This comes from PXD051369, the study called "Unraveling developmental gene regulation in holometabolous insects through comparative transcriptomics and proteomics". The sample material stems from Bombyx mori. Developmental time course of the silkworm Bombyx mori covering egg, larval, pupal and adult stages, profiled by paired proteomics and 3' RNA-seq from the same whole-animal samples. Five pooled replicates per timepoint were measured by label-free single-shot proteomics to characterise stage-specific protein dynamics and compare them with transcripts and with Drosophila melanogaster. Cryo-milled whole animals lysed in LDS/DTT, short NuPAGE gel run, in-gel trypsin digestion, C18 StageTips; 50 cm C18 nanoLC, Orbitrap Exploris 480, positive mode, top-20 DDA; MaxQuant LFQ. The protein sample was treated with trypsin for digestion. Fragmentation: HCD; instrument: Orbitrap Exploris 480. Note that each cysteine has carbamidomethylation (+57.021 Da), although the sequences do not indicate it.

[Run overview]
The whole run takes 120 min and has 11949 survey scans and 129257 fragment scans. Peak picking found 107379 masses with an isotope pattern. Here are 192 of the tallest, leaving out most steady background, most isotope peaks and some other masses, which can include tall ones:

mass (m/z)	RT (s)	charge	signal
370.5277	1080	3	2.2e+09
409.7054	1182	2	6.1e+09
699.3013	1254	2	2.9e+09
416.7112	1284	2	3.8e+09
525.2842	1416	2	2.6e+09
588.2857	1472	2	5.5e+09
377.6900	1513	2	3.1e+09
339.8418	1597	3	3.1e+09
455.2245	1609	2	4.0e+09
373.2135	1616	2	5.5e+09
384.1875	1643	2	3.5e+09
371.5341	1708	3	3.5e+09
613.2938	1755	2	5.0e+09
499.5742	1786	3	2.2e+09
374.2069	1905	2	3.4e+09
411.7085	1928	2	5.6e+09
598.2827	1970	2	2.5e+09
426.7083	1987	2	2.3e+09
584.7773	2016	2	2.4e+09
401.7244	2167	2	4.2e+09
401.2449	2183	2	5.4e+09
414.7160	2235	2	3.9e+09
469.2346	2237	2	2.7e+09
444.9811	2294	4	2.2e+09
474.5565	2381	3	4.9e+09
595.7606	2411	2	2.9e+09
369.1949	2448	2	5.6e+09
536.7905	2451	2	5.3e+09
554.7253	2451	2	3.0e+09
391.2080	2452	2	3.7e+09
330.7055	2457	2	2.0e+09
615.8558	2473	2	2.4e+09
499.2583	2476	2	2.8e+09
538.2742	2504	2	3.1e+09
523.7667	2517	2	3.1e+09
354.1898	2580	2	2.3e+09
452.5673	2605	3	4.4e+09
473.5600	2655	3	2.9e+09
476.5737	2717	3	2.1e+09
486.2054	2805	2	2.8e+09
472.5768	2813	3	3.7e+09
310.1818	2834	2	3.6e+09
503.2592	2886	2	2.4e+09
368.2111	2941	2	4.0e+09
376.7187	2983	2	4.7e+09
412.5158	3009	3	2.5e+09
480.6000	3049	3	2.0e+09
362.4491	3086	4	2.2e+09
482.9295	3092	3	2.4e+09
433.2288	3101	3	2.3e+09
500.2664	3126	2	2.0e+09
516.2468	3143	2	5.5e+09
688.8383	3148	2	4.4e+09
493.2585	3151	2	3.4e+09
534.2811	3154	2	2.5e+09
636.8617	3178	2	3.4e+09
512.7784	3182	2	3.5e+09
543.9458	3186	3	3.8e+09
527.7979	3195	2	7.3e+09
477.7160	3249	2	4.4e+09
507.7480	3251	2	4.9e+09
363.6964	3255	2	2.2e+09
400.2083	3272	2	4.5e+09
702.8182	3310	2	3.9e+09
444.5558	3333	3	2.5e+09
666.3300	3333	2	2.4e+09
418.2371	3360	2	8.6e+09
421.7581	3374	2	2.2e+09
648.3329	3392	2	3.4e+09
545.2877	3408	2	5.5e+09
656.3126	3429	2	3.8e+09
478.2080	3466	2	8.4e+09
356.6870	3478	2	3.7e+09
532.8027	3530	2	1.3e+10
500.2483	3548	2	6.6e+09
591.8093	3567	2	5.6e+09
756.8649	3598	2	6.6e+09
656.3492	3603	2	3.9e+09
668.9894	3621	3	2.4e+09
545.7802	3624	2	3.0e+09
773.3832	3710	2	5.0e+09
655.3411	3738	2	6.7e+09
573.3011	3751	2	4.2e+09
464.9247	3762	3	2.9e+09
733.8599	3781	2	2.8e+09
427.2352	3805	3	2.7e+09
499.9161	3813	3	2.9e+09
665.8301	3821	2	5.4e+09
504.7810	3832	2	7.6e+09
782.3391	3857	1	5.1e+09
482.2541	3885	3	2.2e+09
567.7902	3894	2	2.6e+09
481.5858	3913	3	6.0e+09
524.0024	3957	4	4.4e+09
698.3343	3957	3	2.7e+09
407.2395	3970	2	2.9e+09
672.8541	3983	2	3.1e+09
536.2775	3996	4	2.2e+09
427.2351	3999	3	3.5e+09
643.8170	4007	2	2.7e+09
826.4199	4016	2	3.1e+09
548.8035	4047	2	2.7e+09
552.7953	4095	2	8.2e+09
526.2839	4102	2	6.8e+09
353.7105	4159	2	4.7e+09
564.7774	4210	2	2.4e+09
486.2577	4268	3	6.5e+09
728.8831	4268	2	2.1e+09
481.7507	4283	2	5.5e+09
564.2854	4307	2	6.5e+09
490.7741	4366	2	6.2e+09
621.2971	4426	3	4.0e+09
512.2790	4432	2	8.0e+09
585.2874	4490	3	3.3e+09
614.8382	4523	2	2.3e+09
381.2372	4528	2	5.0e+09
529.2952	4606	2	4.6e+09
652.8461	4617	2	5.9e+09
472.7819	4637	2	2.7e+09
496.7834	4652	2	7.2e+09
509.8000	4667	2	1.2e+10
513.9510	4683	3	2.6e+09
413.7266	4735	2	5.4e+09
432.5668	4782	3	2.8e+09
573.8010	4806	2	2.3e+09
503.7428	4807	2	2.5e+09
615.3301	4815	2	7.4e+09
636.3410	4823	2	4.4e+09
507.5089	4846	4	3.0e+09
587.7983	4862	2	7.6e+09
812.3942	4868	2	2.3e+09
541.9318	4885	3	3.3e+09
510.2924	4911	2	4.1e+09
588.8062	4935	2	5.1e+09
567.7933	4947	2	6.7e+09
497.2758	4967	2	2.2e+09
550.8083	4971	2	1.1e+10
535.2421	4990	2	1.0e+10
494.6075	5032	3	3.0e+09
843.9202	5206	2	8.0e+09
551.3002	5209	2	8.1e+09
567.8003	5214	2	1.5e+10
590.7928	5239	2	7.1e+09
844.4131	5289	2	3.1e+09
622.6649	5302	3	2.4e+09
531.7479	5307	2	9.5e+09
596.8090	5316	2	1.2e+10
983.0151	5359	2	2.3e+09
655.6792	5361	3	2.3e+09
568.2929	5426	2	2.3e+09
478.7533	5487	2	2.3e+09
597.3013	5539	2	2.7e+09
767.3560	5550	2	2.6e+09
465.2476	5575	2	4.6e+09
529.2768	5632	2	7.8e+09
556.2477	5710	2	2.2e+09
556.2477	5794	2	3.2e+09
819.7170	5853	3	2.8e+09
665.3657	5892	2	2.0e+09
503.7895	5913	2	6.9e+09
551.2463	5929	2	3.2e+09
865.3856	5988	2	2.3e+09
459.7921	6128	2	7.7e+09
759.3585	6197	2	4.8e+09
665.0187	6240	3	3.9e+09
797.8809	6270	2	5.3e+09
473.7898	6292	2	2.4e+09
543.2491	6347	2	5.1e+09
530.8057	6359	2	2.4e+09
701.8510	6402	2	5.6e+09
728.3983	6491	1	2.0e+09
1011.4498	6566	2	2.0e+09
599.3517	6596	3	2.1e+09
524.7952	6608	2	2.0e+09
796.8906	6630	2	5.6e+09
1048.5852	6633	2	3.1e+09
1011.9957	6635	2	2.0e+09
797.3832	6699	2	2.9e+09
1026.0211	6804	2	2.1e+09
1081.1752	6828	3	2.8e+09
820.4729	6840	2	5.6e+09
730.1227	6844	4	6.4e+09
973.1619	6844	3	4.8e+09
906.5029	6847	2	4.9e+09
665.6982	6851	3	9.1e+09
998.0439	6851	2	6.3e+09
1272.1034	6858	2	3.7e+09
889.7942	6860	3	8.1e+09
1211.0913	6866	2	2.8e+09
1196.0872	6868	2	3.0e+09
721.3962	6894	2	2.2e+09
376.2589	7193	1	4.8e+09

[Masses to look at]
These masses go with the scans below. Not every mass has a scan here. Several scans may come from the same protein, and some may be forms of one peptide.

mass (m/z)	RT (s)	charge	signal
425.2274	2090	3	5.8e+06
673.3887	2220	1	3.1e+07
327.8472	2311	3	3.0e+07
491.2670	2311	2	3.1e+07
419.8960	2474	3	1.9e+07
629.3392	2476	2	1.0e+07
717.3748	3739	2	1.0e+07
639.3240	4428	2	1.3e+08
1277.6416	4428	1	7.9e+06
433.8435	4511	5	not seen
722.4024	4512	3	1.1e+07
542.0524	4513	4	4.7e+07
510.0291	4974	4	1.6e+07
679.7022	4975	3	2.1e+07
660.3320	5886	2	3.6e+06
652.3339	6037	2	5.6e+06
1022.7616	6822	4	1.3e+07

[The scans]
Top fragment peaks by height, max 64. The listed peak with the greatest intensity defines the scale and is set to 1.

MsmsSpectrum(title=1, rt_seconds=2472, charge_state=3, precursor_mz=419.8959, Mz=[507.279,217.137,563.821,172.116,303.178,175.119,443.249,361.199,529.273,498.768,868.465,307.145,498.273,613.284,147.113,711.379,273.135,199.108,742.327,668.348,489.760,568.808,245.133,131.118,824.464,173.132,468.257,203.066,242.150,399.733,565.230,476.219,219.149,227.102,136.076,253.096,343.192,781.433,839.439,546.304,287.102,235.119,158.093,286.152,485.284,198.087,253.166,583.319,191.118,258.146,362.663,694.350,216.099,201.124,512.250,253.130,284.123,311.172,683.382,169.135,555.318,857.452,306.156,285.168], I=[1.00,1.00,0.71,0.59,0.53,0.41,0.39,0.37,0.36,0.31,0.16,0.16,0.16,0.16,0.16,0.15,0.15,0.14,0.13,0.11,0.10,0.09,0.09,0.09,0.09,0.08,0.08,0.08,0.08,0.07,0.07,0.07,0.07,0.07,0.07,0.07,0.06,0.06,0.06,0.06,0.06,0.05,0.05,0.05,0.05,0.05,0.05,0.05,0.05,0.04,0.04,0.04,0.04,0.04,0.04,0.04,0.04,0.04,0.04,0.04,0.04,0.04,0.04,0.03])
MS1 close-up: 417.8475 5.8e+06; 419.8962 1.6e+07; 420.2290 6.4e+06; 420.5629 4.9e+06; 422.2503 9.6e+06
First choice: MLQSIRPEQR
Probability correct: 0.99
Matched peaks:
y_1: 175.119
y_2: 303.178
y_4: 529.273
y_5++: 343.192
y_6++: 399.733
y_7++: 443.249
y_8++: 507.279
y_9++: 563.821
b_2: 245.133
y_1-NH3: 158.093
y_2-H2O: 285.168
y_2-NH3: 286.152
y_4-NH3: 512.250
y_5-NH3: 668.348
y_6-NH3: 781.433
y_7-NH3: 868.465
y_8-H2O++: 498.273
y_8-NH3++: 498.768
a_2: 217.137
internal-QS-H2O: 198.087
internal-PE-CO: 199.108
internal-SI: 201.124
internal-QS: 216.099
internal-PE: 227.102
internal-LQ: 242.150
internal-QSIR: 485.284

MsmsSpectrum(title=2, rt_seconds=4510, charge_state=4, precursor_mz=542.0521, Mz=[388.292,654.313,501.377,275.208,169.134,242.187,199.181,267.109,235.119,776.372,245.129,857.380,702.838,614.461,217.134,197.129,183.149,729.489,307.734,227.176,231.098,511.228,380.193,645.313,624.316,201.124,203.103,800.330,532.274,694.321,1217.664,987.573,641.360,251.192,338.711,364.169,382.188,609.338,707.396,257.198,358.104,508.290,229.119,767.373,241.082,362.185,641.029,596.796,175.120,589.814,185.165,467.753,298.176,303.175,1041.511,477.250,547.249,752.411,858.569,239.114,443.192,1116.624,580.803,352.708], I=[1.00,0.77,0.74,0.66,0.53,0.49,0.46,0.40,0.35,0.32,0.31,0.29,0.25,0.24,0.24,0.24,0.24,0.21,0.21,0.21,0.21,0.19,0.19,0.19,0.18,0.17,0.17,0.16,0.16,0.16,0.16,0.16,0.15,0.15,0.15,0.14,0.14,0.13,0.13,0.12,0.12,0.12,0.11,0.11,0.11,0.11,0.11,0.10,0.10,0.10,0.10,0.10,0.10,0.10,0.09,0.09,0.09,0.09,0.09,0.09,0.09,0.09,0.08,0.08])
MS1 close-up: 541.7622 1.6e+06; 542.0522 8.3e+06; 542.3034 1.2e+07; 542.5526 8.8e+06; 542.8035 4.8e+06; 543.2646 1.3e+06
First choice: FPHEIKPVTEEEDLILKK
Probability correct: 0.99
Matched peaks:
y_2: 275.208
y_3: 388.292
y_4: 501.377
y_4++: 251.192
y_5: 614.461
y_5++: 307.734
y_6: 729.489
y_8: 987.573
y_9: 1116.624
y_10: 1217.664
y_10++: 609.338
y_12++: 707.396
y_16+++: 641.029
b_2: 245.129
b_3: 382.188
b_4: 511.228
b_5: 624.316
b_6: 752.411
b_10++: 589.814
b_13++: 776.372
y_2-H2O: 257.198
b_13-H2O++: 767.373
a_2: 217.134
internal-PV-CO: 169.134
internal-PV: 197.129
internal-LI-CO: 199.181
internal-VT: 201.124
internal-TE-CO: 203.103
internal-LI: 227.176
internal-DL: 229.119
internal-TE: 231.098
internal-PH: 235.119
internal-HE-CO: 239.114
internal-IK: 242.187
internal-HE: 267.109
internal-PVT: 298.176
internal-HEI-H2O: 362.185
internal-HEI: 380.193
internal-PHEI: 477.250
internal-HEIK: 508.290
y_16+++ iso1: 641.360

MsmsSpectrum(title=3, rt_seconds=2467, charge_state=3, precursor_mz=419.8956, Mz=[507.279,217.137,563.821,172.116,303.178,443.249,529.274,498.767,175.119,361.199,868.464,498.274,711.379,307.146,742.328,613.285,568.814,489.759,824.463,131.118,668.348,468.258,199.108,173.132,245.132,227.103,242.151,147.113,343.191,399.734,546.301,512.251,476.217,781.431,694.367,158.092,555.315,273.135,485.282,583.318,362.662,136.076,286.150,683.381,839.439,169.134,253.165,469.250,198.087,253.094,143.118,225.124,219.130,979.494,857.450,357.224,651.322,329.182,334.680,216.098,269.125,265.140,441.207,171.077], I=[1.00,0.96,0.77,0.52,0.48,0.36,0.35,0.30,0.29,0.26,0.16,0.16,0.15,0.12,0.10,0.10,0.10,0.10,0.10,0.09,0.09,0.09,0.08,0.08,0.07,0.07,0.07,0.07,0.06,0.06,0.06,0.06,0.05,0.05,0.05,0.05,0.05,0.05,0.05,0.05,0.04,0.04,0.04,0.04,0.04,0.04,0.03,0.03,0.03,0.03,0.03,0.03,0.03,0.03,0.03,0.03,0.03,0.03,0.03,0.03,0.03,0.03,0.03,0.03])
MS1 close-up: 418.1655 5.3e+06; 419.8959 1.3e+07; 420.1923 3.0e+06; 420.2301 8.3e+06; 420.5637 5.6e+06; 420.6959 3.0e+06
The same precursor as scan 1 and at about the same time. Recurring here: that scan's y_1, y_2, y_4, y_5++, y_6++, y_7++, y_8++ and y_9++.
First choice: MLQSIRPEQR
Probability correct: 0.99
Matched peaks:
y_1: 175.119
y_2: 303.178
y_4: 529.274
y_4++: 265.140
y_5++: 343.191
y_6++: 399.734
y_7++: 443.249
y_8++: 507.279
y_9++: 563.821
b_2: 245.132
y_1-NH3: 158.092
y_2-NH3: 286.150
y_4-NH3: 512.251
y_5-NH3: 668.348
y_5-NH3++: 334.680
y_6-NH3: 781.431
y_7-NH3: 868.464
y_8-H2O++: 498.274
y_8-NH3++: 498.767
b_8-H2O++: 469.250
a_2: 217.137
internal-QS-H2O: 198.087
internal-PE-CO: 199.108
internal-QS: 216.098
internal-PE: 227.103
internal-LQ: 242.151
internal-LQS: 329.182
internal-SIR: 357.224
internal-QSIR: 485.282

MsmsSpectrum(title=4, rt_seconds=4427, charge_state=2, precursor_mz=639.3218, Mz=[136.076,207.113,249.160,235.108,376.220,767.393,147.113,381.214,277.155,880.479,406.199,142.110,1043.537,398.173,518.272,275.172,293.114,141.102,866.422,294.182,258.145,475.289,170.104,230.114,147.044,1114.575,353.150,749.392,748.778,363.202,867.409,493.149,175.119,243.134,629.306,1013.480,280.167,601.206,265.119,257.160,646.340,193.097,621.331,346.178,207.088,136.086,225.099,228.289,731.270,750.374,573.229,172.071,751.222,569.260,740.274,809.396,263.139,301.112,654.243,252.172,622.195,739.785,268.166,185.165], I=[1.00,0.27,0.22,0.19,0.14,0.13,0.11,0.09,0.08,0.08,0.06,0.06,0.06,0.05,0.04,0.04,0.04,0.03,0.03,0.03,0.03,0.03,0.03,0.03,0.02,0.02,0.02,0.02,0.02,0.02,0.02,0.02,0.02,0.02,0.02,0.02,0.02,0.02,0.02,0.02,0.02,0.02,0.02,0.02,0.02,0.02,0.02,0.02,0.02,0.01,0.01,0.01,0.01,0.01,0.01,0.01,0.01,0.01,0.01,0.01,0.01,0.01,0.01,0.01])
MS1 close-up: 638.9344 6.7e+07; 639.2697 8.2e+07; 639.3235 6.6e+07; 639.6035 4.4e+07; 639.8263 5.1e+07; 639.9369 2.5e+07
First choice: YAYIEYVTQK
Probability correct: 0.99
Matched peaks:
y_1: 147.113
y_2: 275.172
y_3: 376.220
y_4: 475.289
y_6: 767.393
y_7: 880.479
y_8: 1043.537
y_9: 1114.575
b_2: 235.108
b_3: 398.173
y_2-H2O: 257.160
y_2-NH3: 258.145
y_5-NH3: 621.331
y_6-NH3: 750.374
a_2: 207.113
internal-TQ: 230.114
internal-IE: 243.134
internal-YI-CO: 249.160
internal-YV: 263.139
internal-EY-CO: 265.119
internal-YI: 277.155
internal-EY: 293.114
internal-YIE: 406.199
internal-YIEY: 569.260
Imm-Y: 136.076

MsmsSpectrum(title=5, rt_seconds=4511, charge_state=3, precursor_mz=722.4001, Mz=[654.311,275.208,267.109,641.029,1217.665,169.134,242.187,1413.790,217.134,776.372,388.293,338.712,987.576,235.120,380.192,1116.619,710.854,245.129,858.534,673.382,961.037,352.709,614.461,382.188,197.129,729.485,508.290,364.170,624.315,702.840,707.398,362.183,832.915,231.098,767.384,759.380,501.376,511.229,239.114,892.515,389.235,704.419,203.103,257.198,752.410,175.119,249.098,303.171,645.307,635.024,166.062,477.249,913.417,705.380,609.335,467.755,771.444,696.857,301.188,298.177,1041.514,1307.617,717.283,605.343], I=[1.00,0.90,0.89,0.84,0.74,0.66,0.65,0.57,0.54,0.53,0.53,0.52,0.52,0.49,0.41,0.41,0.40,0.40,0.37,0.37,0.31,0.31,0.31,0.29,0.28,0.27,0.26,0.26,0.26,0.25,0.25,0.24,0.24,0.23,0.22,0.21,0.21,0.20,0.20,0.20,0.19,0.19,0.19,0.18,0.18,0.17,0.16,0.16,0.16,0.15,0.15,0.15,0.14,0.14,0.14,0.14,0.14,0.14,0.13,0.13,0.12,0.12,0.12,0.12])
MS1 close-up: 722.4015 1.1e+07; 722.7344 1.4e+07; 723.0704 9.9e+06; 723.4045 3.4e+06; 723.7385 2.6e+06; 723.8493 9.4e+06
Same neutral mass as scan 2, at another charge and at about the same time. Shared peaks include that scan's y_5, y_6, y_8, y_9, y_10, y_10++, y_12++ and y_16+++.
First choice: FPHEIKPVTEEEDLILKK
Probability correct: 0.99
Matched peaks:
y_2: 275.208
y_3: 388.293
y_4: 501.376
y_5: 614.461
y_6: 729.485
y_7: 858.534
y_8: 987.576
y_9: 1116.619
y_10: 1217.665
y_10++: 609.335
y_12: 1413.790
y_12++: 707.398
y_13++: 771.444
y_15++: 892.515
y_16++: 961.037
y_16+++: 641.029
y_17+++: 673.382
b_2: 245.129
b_3: 382.188
b_4: 511.229
b_5: 624.315
b_6: 752.410
b_13++: 776.372
b_14++: 832.915
y_2-H2O: 257.198
a_2: 217.134
internal-PV-CO: 169.134
internal-PV: 197.129
internal-TE-CO: 203.103
internal-TE: 231.098
internal-PH: 235.120
internal-HE-CO: 239.114
internal-IK: 242.187
internal-HE-H2O: 249.098
internal-HE: 267.109
internal-PVT: 298.177
internal-HEI-H2O: 362.183
internal-HEI: 380.192
internal-PHEI: 477.249
internal-HEIK: 508.290
internal-PHEIK: 605.343

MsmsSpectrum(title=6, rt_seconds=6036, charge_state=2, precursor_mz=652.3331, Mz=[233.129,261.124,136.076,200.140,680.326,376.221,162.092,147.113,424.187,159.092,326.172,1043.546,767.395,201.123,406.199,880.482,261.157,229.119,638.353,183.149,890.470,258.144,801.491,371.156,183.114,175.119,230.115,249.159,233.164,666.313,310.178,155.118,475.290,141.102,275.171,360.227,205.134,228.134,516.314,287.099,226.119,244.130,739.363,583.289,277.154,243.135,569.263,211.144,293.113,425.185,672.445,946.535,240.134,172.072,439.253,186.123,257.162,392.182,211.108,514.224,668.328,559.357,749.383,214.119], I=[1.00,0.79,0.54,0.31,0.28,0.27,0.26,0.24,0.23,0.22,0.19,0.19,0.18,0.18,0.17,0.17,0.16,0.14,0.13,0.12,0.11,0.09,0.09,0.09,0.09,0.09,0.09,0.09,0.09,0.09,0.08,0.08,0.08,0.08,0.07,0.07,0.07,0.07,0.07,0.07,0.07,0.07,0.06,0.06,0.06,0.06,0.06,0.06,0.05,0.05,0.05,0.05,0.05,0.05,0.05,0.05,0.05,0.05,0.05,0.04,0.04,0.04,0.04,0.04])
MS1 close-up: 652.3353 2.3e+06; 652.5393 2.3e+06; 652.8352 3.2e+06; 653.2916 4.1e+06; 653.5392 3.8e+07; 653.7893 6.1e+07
Compared with scan 4, the neutral mass is about 26.02 Da heavier. Shared peaks include that scan's y_1, y_2, y_3, y_4, y_6, y_7 and y_8. Shifted by that mass: scan 4's b_2 to 261.124, b_3 to 424.187.
First choice: (+26.02)-YAYIEYVTQK
Probability correct: 0.85
Matched peaks:
y_1: 147.113
y_2: 275.171
y_3: 376.221
y_4: 475.290
y_5: 638.353
y_6: 767.395
y_7: 880.482
y_8: 1043.546
b_2: 261.124
b_3: 424.187
b_5: 666.313
y_2-H2O: 257.162
y_2-NH3: 258.144
y_6-H2O: 749.383
a_1: 162.092
a_2: 233.129
internal-VT-H2O: 183.114
internal-VT: 201.123
internal-TQ: 230.115
internal-IE: 243.135
internal-YI-CO: 249.159
internal-YI: 277.154
internal-EY: 293.113
internal-EYV: 392.182
internal-YIE: 406.199
internal-YIEY: 569.263
Imm-Y: 136.076

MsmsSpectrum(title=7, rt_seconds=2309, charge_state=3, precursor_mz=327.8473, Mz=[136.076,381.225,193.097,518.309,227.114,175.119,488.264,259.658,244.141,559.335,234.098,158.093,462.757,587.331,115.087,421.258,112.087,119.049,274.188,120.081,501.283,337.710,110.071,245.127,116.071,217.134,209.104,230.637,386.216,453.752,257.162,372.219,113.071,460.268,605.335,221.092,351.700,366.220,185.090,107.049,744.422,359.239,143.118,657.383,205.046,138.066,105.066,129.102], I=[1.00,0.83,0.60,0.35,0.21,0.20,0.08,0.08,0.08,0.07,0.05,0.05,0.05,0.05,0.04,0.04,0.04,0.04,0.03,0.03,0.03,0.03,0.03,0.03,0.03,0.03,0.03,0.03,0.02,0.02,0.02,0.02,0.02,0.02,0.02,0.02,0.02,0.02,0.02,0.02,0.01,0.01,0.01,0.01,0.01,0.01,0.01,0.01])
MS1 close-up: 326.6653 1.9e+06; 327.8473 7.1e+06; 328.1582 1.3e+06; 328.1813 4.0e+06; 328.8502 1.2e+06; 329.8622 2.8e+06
First choice: GYSRPFVR
Probability correct: 0.99
Matched peaks:
y_1: 175.119
y_2: 274.188
y_3: 421.258
y_4: 518.309
y_4++: 259.658
y_5++: 337.710
y_6++: 381.225
y_7++: 462.757
b_2: 221.092
y_1-NH3: 158.093
y_2-NH3: 257.162
y_4-NH3: 501.283
y_5-NH3: 657.383
y_6-NH3: 744.422
y_6-H2O++: 372.219
y_7-H2O++: 453.752
a_2: 193.097
internal-PF-CO: 217.134
internal-SR: 244.141
internal-PF: 245.127
internal-SRPF: 488.264
Imm-R-NH3: 112.087
Imm-F: 120.081
Imm-Y: 136.076

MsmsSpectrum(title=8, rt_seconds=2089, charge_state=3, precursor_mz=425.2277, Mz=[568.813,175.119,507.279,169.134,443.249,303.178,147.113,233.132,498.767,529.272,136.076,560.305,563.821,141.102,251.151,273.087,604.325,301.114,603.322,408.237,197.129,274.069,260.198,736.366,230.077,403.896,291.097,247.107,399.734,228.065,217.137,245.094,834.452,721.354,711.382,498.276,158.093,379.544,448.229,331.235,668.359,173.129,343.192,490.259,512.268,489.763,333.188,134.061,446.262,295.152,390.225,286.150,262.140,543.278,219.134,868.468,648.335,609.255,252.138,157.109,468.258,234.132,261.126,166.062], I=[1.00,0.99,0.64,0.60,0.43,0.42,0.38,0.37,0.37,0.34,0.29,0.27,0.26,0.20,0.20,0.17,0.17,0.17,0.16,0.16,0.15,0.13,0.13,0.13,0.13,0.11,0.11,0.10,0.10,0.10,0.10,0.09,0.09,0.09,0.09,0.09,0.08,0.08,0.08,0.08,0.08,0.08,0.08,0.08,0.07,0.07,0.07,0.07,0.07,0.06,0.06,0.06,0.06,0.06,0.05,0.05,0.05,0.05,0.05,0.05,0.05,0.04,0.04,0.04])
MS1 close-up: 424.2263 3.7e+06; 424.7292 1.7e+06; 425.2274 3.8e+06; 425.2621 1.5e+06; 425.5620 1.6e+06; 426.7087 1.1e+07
Relative to scan 1, this peptide measures about 16.00 Da heavier. Recurring here: that scan's y_1, y_2, y_4, y_5++, y_6++, y_7++, y_8++ and y_9++. Moved by the same mass: scan 1's b_2 to 261.126.
First choice: M(+15.99)LQSIRPEQR
Probability correct: 0.99
Matched peaks:
y_1: 175.119
y_2: 303.178
y_4: 529.272
y_5++: 343.192
y_6++: 399.734
y_7++: 443.249
y_8++: 507.279
y_9++: 563.821
b_2: 261.126
y_1-H2O: 157.109
y_1-NH3: 158.093
y_2-NH3: 286.150
y_7-NH3: 868.468
y_8-H2O++: 498.276
y_8-NH3++: 498.767
b_2-CH4SO: 197.129
a_2: 233.132
prec-CH4SO+++: 403.896

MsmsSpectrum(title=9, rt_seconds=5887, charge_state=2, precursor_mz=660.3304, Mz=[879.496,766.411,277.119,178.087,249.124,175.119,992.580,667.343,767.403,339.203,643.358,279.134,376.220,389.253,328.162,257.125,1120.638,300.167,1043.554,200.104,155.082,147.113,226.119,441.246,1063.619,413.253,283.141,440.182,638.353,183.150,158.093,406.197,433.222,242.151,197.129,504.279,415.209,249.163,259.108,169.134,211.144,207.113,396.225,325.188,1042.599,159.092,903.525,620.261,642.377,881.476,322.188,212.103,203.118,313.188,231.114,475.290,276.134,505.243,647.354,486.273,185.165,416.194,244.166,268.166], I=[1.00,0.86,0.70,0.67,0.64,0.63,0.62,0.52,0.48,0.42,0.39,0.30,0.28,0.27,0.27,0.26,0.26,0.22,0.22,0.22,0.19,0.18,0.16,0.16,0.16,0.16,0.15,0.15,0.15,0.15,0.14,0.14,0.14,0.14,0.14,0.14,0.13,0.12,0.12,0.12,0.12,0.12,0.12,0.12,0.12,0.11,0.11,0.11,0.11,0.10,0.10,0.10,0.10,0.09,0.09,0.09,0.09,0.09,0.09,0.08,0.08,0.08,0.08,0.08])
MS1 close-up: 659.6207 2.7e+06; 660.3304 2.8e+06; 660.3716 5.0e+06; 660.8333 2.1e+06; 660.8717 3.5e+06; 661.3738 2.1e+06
Relative to scan 4, the neutral mass is about 42.02 Da heavier. Shared peaks include that scan's y_1, y_3, y_4, y_6 and y_8. Moved by the same mass: that scan's b_2 to 277.119, b_3 to 440.182.
First choice: (+42.01)-YAYIEYVTQK
Probability correct: 0.85
Matched peaks:
y_1: 147.113
y_3: 376.220
y_4: 475.290
y_5: 638.353
y_6: 767.403
y_8: 1043.554
b_2: 277.119
b_3: 440.182
b_2-H2O: 259.108
a_1: 178.087
a_2: 249.124
internal-YIE: 406.197

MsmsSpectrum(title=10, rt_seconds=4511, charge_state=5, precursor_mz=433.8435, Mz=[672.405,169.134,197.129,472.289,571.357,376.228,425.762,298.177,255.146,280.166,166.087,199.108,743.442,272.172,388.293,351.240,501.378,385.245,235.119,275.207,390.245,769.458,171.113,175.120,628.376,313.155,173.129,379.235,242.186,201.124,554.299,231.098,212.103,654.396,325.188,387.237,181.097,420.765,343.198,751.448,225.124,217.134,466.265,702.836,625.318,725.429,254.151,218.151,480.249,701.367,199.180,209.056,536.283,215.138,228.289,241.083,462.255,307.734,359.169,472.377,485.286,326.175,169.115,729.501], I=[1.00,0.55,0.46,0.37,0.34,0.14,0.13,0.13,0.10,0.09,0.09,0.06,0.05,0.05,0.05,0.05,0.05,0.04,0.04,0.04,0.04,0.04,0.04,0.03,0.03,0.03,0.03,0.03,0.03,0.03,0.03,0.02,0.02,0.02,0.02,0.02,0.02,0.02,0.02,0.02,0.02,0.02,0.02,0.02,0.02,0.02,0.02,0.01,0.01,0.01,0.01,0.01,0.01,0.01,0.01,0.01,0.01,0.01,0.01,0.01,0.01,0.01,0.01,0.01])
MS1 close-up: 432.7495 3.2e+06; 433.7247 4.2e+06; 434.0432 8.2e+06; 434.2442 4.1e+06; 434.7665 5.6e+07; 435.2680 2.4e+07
Same neutral mass as scan 2, at another charge and at about the same time. Recurring here: that scan's y_2, y_3, y_4 and y_5++.
First choice: FPHEIKPVTEEEDLILKK
Probability correct: 0.90
Matched peaks:
y_2: 275.207
y_3: 388.293
y_4: 501.378
y_5++: 307.734
y_7-H2O++: 420.765
y_8-H2O++: 485.286
a_2: 217.134

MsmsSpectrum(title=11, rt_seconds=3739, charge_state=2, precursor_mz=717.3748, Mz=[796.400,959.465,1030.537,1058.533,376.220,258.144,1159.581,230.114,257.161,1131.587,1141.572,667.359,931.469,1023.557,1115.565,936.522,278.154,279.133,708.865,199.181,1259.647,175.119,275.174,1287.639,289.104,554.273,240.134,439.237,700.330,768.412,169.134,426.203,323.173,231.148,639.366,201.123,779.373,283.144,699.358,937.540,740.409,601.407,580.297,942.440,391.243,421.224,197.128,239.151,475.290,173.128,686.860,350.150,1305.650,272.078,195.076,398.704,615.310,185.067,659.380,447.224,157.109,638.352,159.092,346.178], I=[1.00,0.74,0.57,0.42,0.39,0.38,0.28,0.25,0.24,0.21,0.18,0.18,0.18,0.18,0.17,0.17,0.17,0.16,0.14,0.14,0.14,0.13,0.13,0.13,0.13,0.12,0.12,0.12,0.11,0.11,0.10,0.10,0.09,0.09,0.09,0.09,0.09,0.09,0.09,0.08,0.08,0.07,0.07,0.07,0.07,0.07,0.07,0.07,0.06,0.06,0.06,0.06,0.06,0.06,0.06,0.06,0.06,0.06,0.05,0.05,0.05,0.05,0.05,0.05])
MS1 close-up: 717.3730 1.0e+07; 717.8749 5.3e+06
Compared with scan 4, this peptide measures about 156.11 Da heavier. Shared peaks include that scan's y_2, y_3 and y_4. Shifted by that mass: scan 4's b_3 to 554.273 (b_4 here).
First choice: RYAYIEYVTQK
Probability correct: 0.99
Matched peaks:
y_2: 275.174
y_3: 376.220
y_4: 475.290
y_5: 638.352
b_4: 554.273
b_5: 667.359
b_6: 796.400
b_6++: 398.704
b_7: 959.465
b_8: 1058.533
b_9: 1159.581
b_9++: 580.297
b_10: 1287.639
y_2-H2O: 257.161
y_2-NH3: 258.144
b_6-NH3: 779.373
b_7-NH3: 942.440
b_9-H2O: 1141.572
a_5: 639.366
a_7: 931.469
a_8: 1030.537
a_9: 1131.587
a_10: 1259.647
prec-NH3++: 708.865
internal-VT-CO: 173.128
internal-VT: 201.123
internal-TQ: 230.114

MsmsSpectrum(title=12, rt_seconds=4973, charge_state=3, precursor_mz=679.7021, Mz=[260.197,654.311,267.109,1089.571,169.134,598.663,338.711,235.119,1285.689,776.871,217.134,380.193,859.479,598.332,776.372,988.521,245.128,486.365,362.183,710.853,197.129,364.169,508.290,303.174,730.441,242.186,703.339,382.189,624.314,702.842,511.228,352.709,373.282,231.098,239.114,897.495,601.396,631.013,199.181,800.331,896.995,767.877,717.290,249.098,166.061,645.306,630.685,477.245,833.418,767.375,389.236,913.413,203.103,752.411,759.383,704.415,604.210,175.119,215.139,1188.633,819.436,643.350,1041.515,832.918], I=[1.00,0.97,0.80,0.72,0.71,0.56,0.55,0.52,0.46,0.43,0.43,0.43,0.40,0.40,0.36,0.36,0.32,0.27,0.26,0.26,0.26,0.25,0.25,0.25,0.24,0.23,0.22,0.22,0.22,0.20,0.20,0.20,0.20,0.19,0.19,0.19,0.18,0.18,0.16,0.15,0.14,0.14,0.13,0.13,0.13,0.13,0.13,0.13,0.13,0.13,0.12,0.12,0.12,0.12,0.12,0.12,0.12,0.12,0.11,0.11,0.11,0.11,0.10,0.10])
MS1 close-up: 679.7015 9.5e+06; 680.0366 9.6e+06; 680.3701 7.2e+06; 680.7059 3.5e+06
Against scan 5, the neutral mass is about 128.09 Da lighter. Shared peaks include that scan's b_2, b_3, b_4, b_5, b_6, b_13++ and b_14++. Shifted by that mass: that scan's y_3 to 260.197 (y_2 here), y_4 to 373.282 (y_3 here), y_5 to 486.365 (y_4 here), y_6 to 601.396 (y_5 here), y_7 to 730.441 (y_6 here).
First choice: FPHEIKPVTEEEDLILK
Probability correct: 0.99
Matched peaks:
y_2: 260.197
y_3: 373.282
y_4: 486.365
y_5: 601.396
y_6: 730.441
y_7: 859.479
y_8: 988.521
y_9: 1089.571
y_10: 1188.633
y_11: 1285.689
y_11++: 643.350
y_15++: 896.995
y_15+++: 598.332
b_2: 245.128
b_3: 382.189
b_4: 511.228
b_5: 624.314
b_6: 752.411
b_13++: 776.372
b_14++: 832.918
y_2-H2O: 242.186
b_13-H2O++: 767.375
a_2: 217.134
internal-HEI-H2O: 362.183
internal-HEI: 380.193
internal-PHEI: 477.245
internal-HEIK: 508.290
y_15+++ iso1: 598.663
b_13-H2O++ iso1: 767.877
b_13++ iso1: 776.871
b_14++ iso1: 833.418
y_15++ iso1: 897.495

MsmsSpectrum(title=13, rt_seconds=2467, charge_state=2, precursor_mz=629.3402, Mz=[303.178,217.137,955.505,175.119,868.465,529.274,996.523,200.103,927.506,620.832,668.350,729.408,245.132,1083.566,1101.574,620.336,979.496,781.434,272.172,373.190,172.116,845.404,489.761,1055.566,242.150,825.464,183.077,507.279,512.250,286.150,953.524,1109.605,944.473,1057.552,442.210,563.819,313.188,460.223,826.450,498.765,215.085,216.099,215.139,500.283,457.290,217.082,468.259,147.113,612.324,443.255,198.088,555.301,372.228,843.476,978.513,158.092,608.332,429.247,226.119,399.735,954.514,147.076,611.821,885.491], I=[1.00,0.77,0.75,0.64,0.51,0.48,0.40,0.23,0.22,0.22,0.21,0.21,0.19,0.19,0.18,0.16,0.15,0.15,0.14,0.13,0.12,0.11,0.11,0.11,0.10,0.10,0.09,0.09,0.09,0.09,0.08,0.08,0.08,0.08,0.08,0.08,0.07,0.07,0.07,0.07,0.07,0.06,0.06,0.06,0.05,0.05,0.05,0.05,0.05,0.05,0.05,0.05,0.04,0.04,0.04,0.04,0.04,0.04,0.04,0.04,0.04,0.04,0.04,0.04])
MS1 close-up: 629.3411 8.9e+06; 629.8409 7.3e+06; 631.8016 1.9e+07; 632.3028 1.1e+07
Same neutral mass as scan 1, at another charge and at about the same time. The peaks in common include scan 1's b_2, y_1, y_2, y_4, y_6++, y_8++ and y_9++.
First choice: MLQSIRPEQR
Probability correct: 0.99
Matched peaks:
y_1: 175.119
y_2: 303.178
y_4: 529.274
y_6++: 399.735
y_7: 885.491
y_8++: 507.279
y_9++: 563.819
b_2: 245.132
b_3: 373.190
b_4: 460.223
b_6: 729.408
b_8: 955.505
b_9: 1083.566
y_1-NH3: 158.092
y_2-NH3: 286.150
y_4-NH3: 512.250
y_5-NH3: 668.350
y_6-NH3: 781.434
y_7-NH3: 868.465
y_8-NH3: 996.523
y_8-NH3++: 498.765
y_9-NH3: 1109.605
b_4-H2O: 442.210
b_5-H2O: 555.301
a_2: 217.137
a_8: 927.506
a_9: 1055.566
prec-H2O++: 620.336
prec-NH3++: 620.832
internal-QS-H2O: 198.088
internal-QS: 216.099
internal-LQ: 242.150

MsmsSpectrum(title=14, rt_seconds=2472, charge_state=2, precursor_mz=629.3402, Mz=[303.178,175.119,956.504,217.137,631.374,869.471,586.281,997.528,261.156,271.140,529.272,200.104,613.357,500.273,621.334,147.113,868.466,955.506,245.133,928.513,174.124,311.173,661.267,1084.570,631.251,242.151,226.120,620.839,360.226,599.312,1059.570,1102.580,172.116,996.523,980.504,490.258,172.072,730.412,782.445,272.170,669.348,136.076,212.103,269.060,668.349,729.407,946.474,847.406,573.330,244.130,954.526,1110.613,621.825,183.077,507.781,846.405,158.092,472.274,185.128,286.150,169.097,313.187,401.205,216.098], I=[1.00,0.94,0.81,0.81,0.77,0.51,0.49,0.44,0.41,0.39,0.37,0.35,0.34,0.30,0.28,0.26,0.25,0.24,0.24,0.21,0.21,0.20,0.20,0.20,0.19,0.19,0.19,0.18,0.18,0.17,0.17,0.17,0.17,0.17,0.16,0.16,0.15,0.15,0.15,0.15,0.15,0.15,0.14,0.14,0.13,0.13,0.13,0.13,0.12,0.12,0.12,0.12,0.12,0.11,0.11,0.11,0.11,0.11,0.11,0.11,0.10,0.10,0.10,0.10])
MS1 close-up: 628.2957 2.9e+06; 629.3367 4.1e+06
The same precursor as scan 13 and at about the same time. Shared peaks include scan 13's b_2, b_6, b_8, y_1, y_2 and y_4.
First choice: MLQSIRPEQR
Probability correct: 0.90
Matched peaks:
y_1: 175.119
y_2: 303.178
y_4: 529.272
b_2: 245.133
b_6: 729.407
b_8: 955.506
y_1-NH3: 158.092
y_2-NH3: 286.150
y_5-NH3: 668.349
y_7-NH3: 868.466
y_8-NH3: 996.523
a_2: 217.137

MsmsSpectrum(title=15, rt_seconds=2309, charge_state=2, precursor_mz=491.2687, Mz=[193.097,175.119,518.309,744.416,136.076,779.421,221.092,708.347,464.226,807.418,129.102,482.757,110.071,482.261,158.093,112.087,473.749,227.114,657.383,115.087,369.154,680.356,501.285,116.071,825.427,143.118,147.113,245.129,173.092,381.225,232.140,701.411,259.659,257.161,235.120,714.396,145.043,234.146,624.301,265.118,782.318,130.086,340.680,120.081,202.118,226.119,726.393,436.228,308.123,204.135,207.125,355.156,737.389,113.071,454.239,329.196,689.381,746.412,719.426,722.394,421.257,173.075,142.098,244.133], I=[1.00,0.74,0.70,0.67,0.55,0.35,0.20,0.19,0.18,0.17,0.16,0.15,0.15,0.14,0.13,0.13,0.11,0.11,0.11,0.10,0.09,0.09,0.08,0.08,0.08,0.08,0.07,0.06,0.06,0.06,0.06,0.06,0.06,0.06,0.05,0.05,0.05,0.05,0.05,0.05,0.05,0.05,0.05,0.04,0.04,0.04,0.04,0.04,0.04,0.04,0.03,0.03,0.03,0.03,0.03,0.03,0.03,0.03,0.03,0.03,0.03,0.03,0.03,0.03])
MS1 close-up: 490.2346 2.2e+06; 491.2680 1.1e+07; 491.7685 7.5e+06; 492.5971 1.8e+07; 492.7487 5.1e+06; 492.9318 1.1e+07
Same neutral mass as scan 7, in a different charge state and at about the same time. Shared peaks include that scan's b_2, y_1, y_3, y_4, y_4++ and y_6++.
First choice: GYSRPFVR
Probability correct: 0.98
Matched peaks:
y_1: 175.119
y_3: 421.257
y_4: 518.309
y_4++: 259.659
y_6++: 381.225
b_2: 221.092
b_3: 308.123
b_4: 464.226
b_6: 708.347
b_7: 807.418
y_1-NH3: 158.093
y_2-NH3: 257.161
y_4-NH3: 501.285
y_5-NH3: 657.383
y_5-NH3++: 329.196
y_6-NH3: 744.416
y_7-NH3++: 454.239
a_2: 193.097
a_4: 436.228
a_6: 680.356
a_7: 779.421
prec-H2O++: 482.261
prec-NH3++: 482.757
internal-PF: 245.129
Imm-R-NH3: 112.087
Imm-F: 120.081
Imm-Y: 136.076

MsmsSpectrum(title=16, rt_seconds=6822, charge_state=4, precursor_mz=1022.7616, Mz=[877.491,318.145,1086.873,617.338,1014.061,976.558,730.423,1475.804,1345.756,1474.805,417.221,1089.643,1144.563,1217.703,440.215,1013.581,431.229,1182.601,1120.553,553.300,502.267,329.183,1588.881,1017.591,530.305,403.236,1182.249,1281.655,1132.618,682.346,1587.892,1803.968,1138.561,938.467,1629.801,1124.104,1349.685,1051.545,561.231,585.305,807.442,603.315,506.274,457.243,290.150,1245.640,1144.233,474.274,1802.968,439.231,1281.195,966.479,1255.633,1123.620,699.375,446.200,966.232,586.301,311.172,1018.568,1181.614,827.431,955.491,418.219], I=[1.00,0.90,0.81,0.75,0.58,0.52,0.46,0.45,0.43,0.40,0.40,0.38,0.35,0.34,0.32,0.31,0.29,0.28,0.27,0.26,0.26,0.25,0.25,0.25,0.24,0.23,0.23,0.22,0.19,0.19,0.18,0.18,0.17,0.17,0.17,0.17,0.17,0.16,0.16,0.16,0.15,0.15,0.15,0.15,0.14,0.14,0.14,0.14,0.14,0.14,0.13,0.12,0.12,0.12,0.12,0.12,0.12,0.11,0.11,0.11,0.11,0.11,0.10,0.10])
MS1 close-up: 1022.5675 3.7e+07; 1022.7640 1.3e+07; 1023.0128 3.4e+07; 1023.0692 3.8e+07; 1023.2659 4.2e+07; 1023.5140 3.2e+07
First choice: VGAPGYLATPGYQDHAEDIYNLEIRPDDIWVIPFSR
Probability correct: 0.90
Matched peaks:
y_4: 506.274
y_8: 1017.591
y_9: 1132.618
y_13++: 807.442
y_20++: 1245.640
y_22++: 1349.685
y_23+++: 938.467
y_27++: 1629.801
y_27+++: 1086.873
y_28+++: 1120.553
y_29+++: 1144.233
y_29+++ iso1: 1144.563

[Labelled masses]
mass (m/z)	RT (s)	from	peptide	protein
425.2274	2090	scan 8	M(+15.99)LQSIRPEQR	Estrogen sulfotransferase (Q1HPJ5)
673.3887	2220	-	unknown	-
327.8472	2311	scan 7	GYSRPFVR	Estrogen sulfotransferase (Q1HPJ5)
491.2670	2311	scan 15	GYSRPFVR	Estrogen sulfotransferase (Q1HPJ5)
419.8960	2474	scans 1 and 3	MLQSIRPEQR	Estrogen sulfotransferase (Q1HPJ5)
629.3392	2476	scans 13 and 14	MLQSIRPEQR	Estrogen sulfotransferase (Q1HPJ5)
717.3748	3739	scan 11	RYAYIEYVTQK	Estrogen sulfotransferase (Q1HPJ5)
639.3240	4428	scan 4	YAYIEYVTQK	Estrogen sulfotransferase (Q1HPJ5)
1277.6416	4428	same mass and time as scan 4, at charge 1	YAYIEYVTQK	Estrogen sulfotransferase (Q1HPJ5)
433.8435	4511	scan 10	FPHEIKPVTEEEDLILKK	Estrogen sulfotransferase (Q1HPJ5)
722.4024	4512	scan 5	FPHEIKPVTEEEDLILKK	Estrogen sulfotransferase (Q1HPJ5)
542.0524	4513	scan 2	FPHEIKPVTEEEDLILKK	Estrogen sulfotransferase (Q1HPJ5)
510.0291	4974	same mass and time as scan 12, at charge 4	FPHEIKPVTEEEDLILK	Estrogen sulfotransferase (Q1HPJ5)
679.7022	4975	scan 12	FPHEIKPVTEEEDLILK	Estrogen sulfotransferase (Q1HPJ5)
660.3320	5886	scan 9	(+42.01)-YAYIEYVTQK	Estrogen sulfotransferase (Q1HPJ5)
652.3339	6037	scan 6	(+26.02)-YAYIEYVTQK	Estrogen sulfotransferase (Q1HPJ5)
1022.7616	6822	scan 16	VGAPGYLATPGYQDHAEDIYNLEIRPDDIWVIPFSR	Estrogen sulfotransferase (Q1HPJ5)

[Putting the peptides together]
- Scans 1, 2, 3, 4, 5, 6, 7, 8, 9, 10, 11, 12, 13, 14, 15 and 16: 7 peptides of Estrogen sulfotransferase (733034, Q1HPJ5). These scans cover residues 5-22, 26-69, 99-109 and 116-125 of its 326 residues.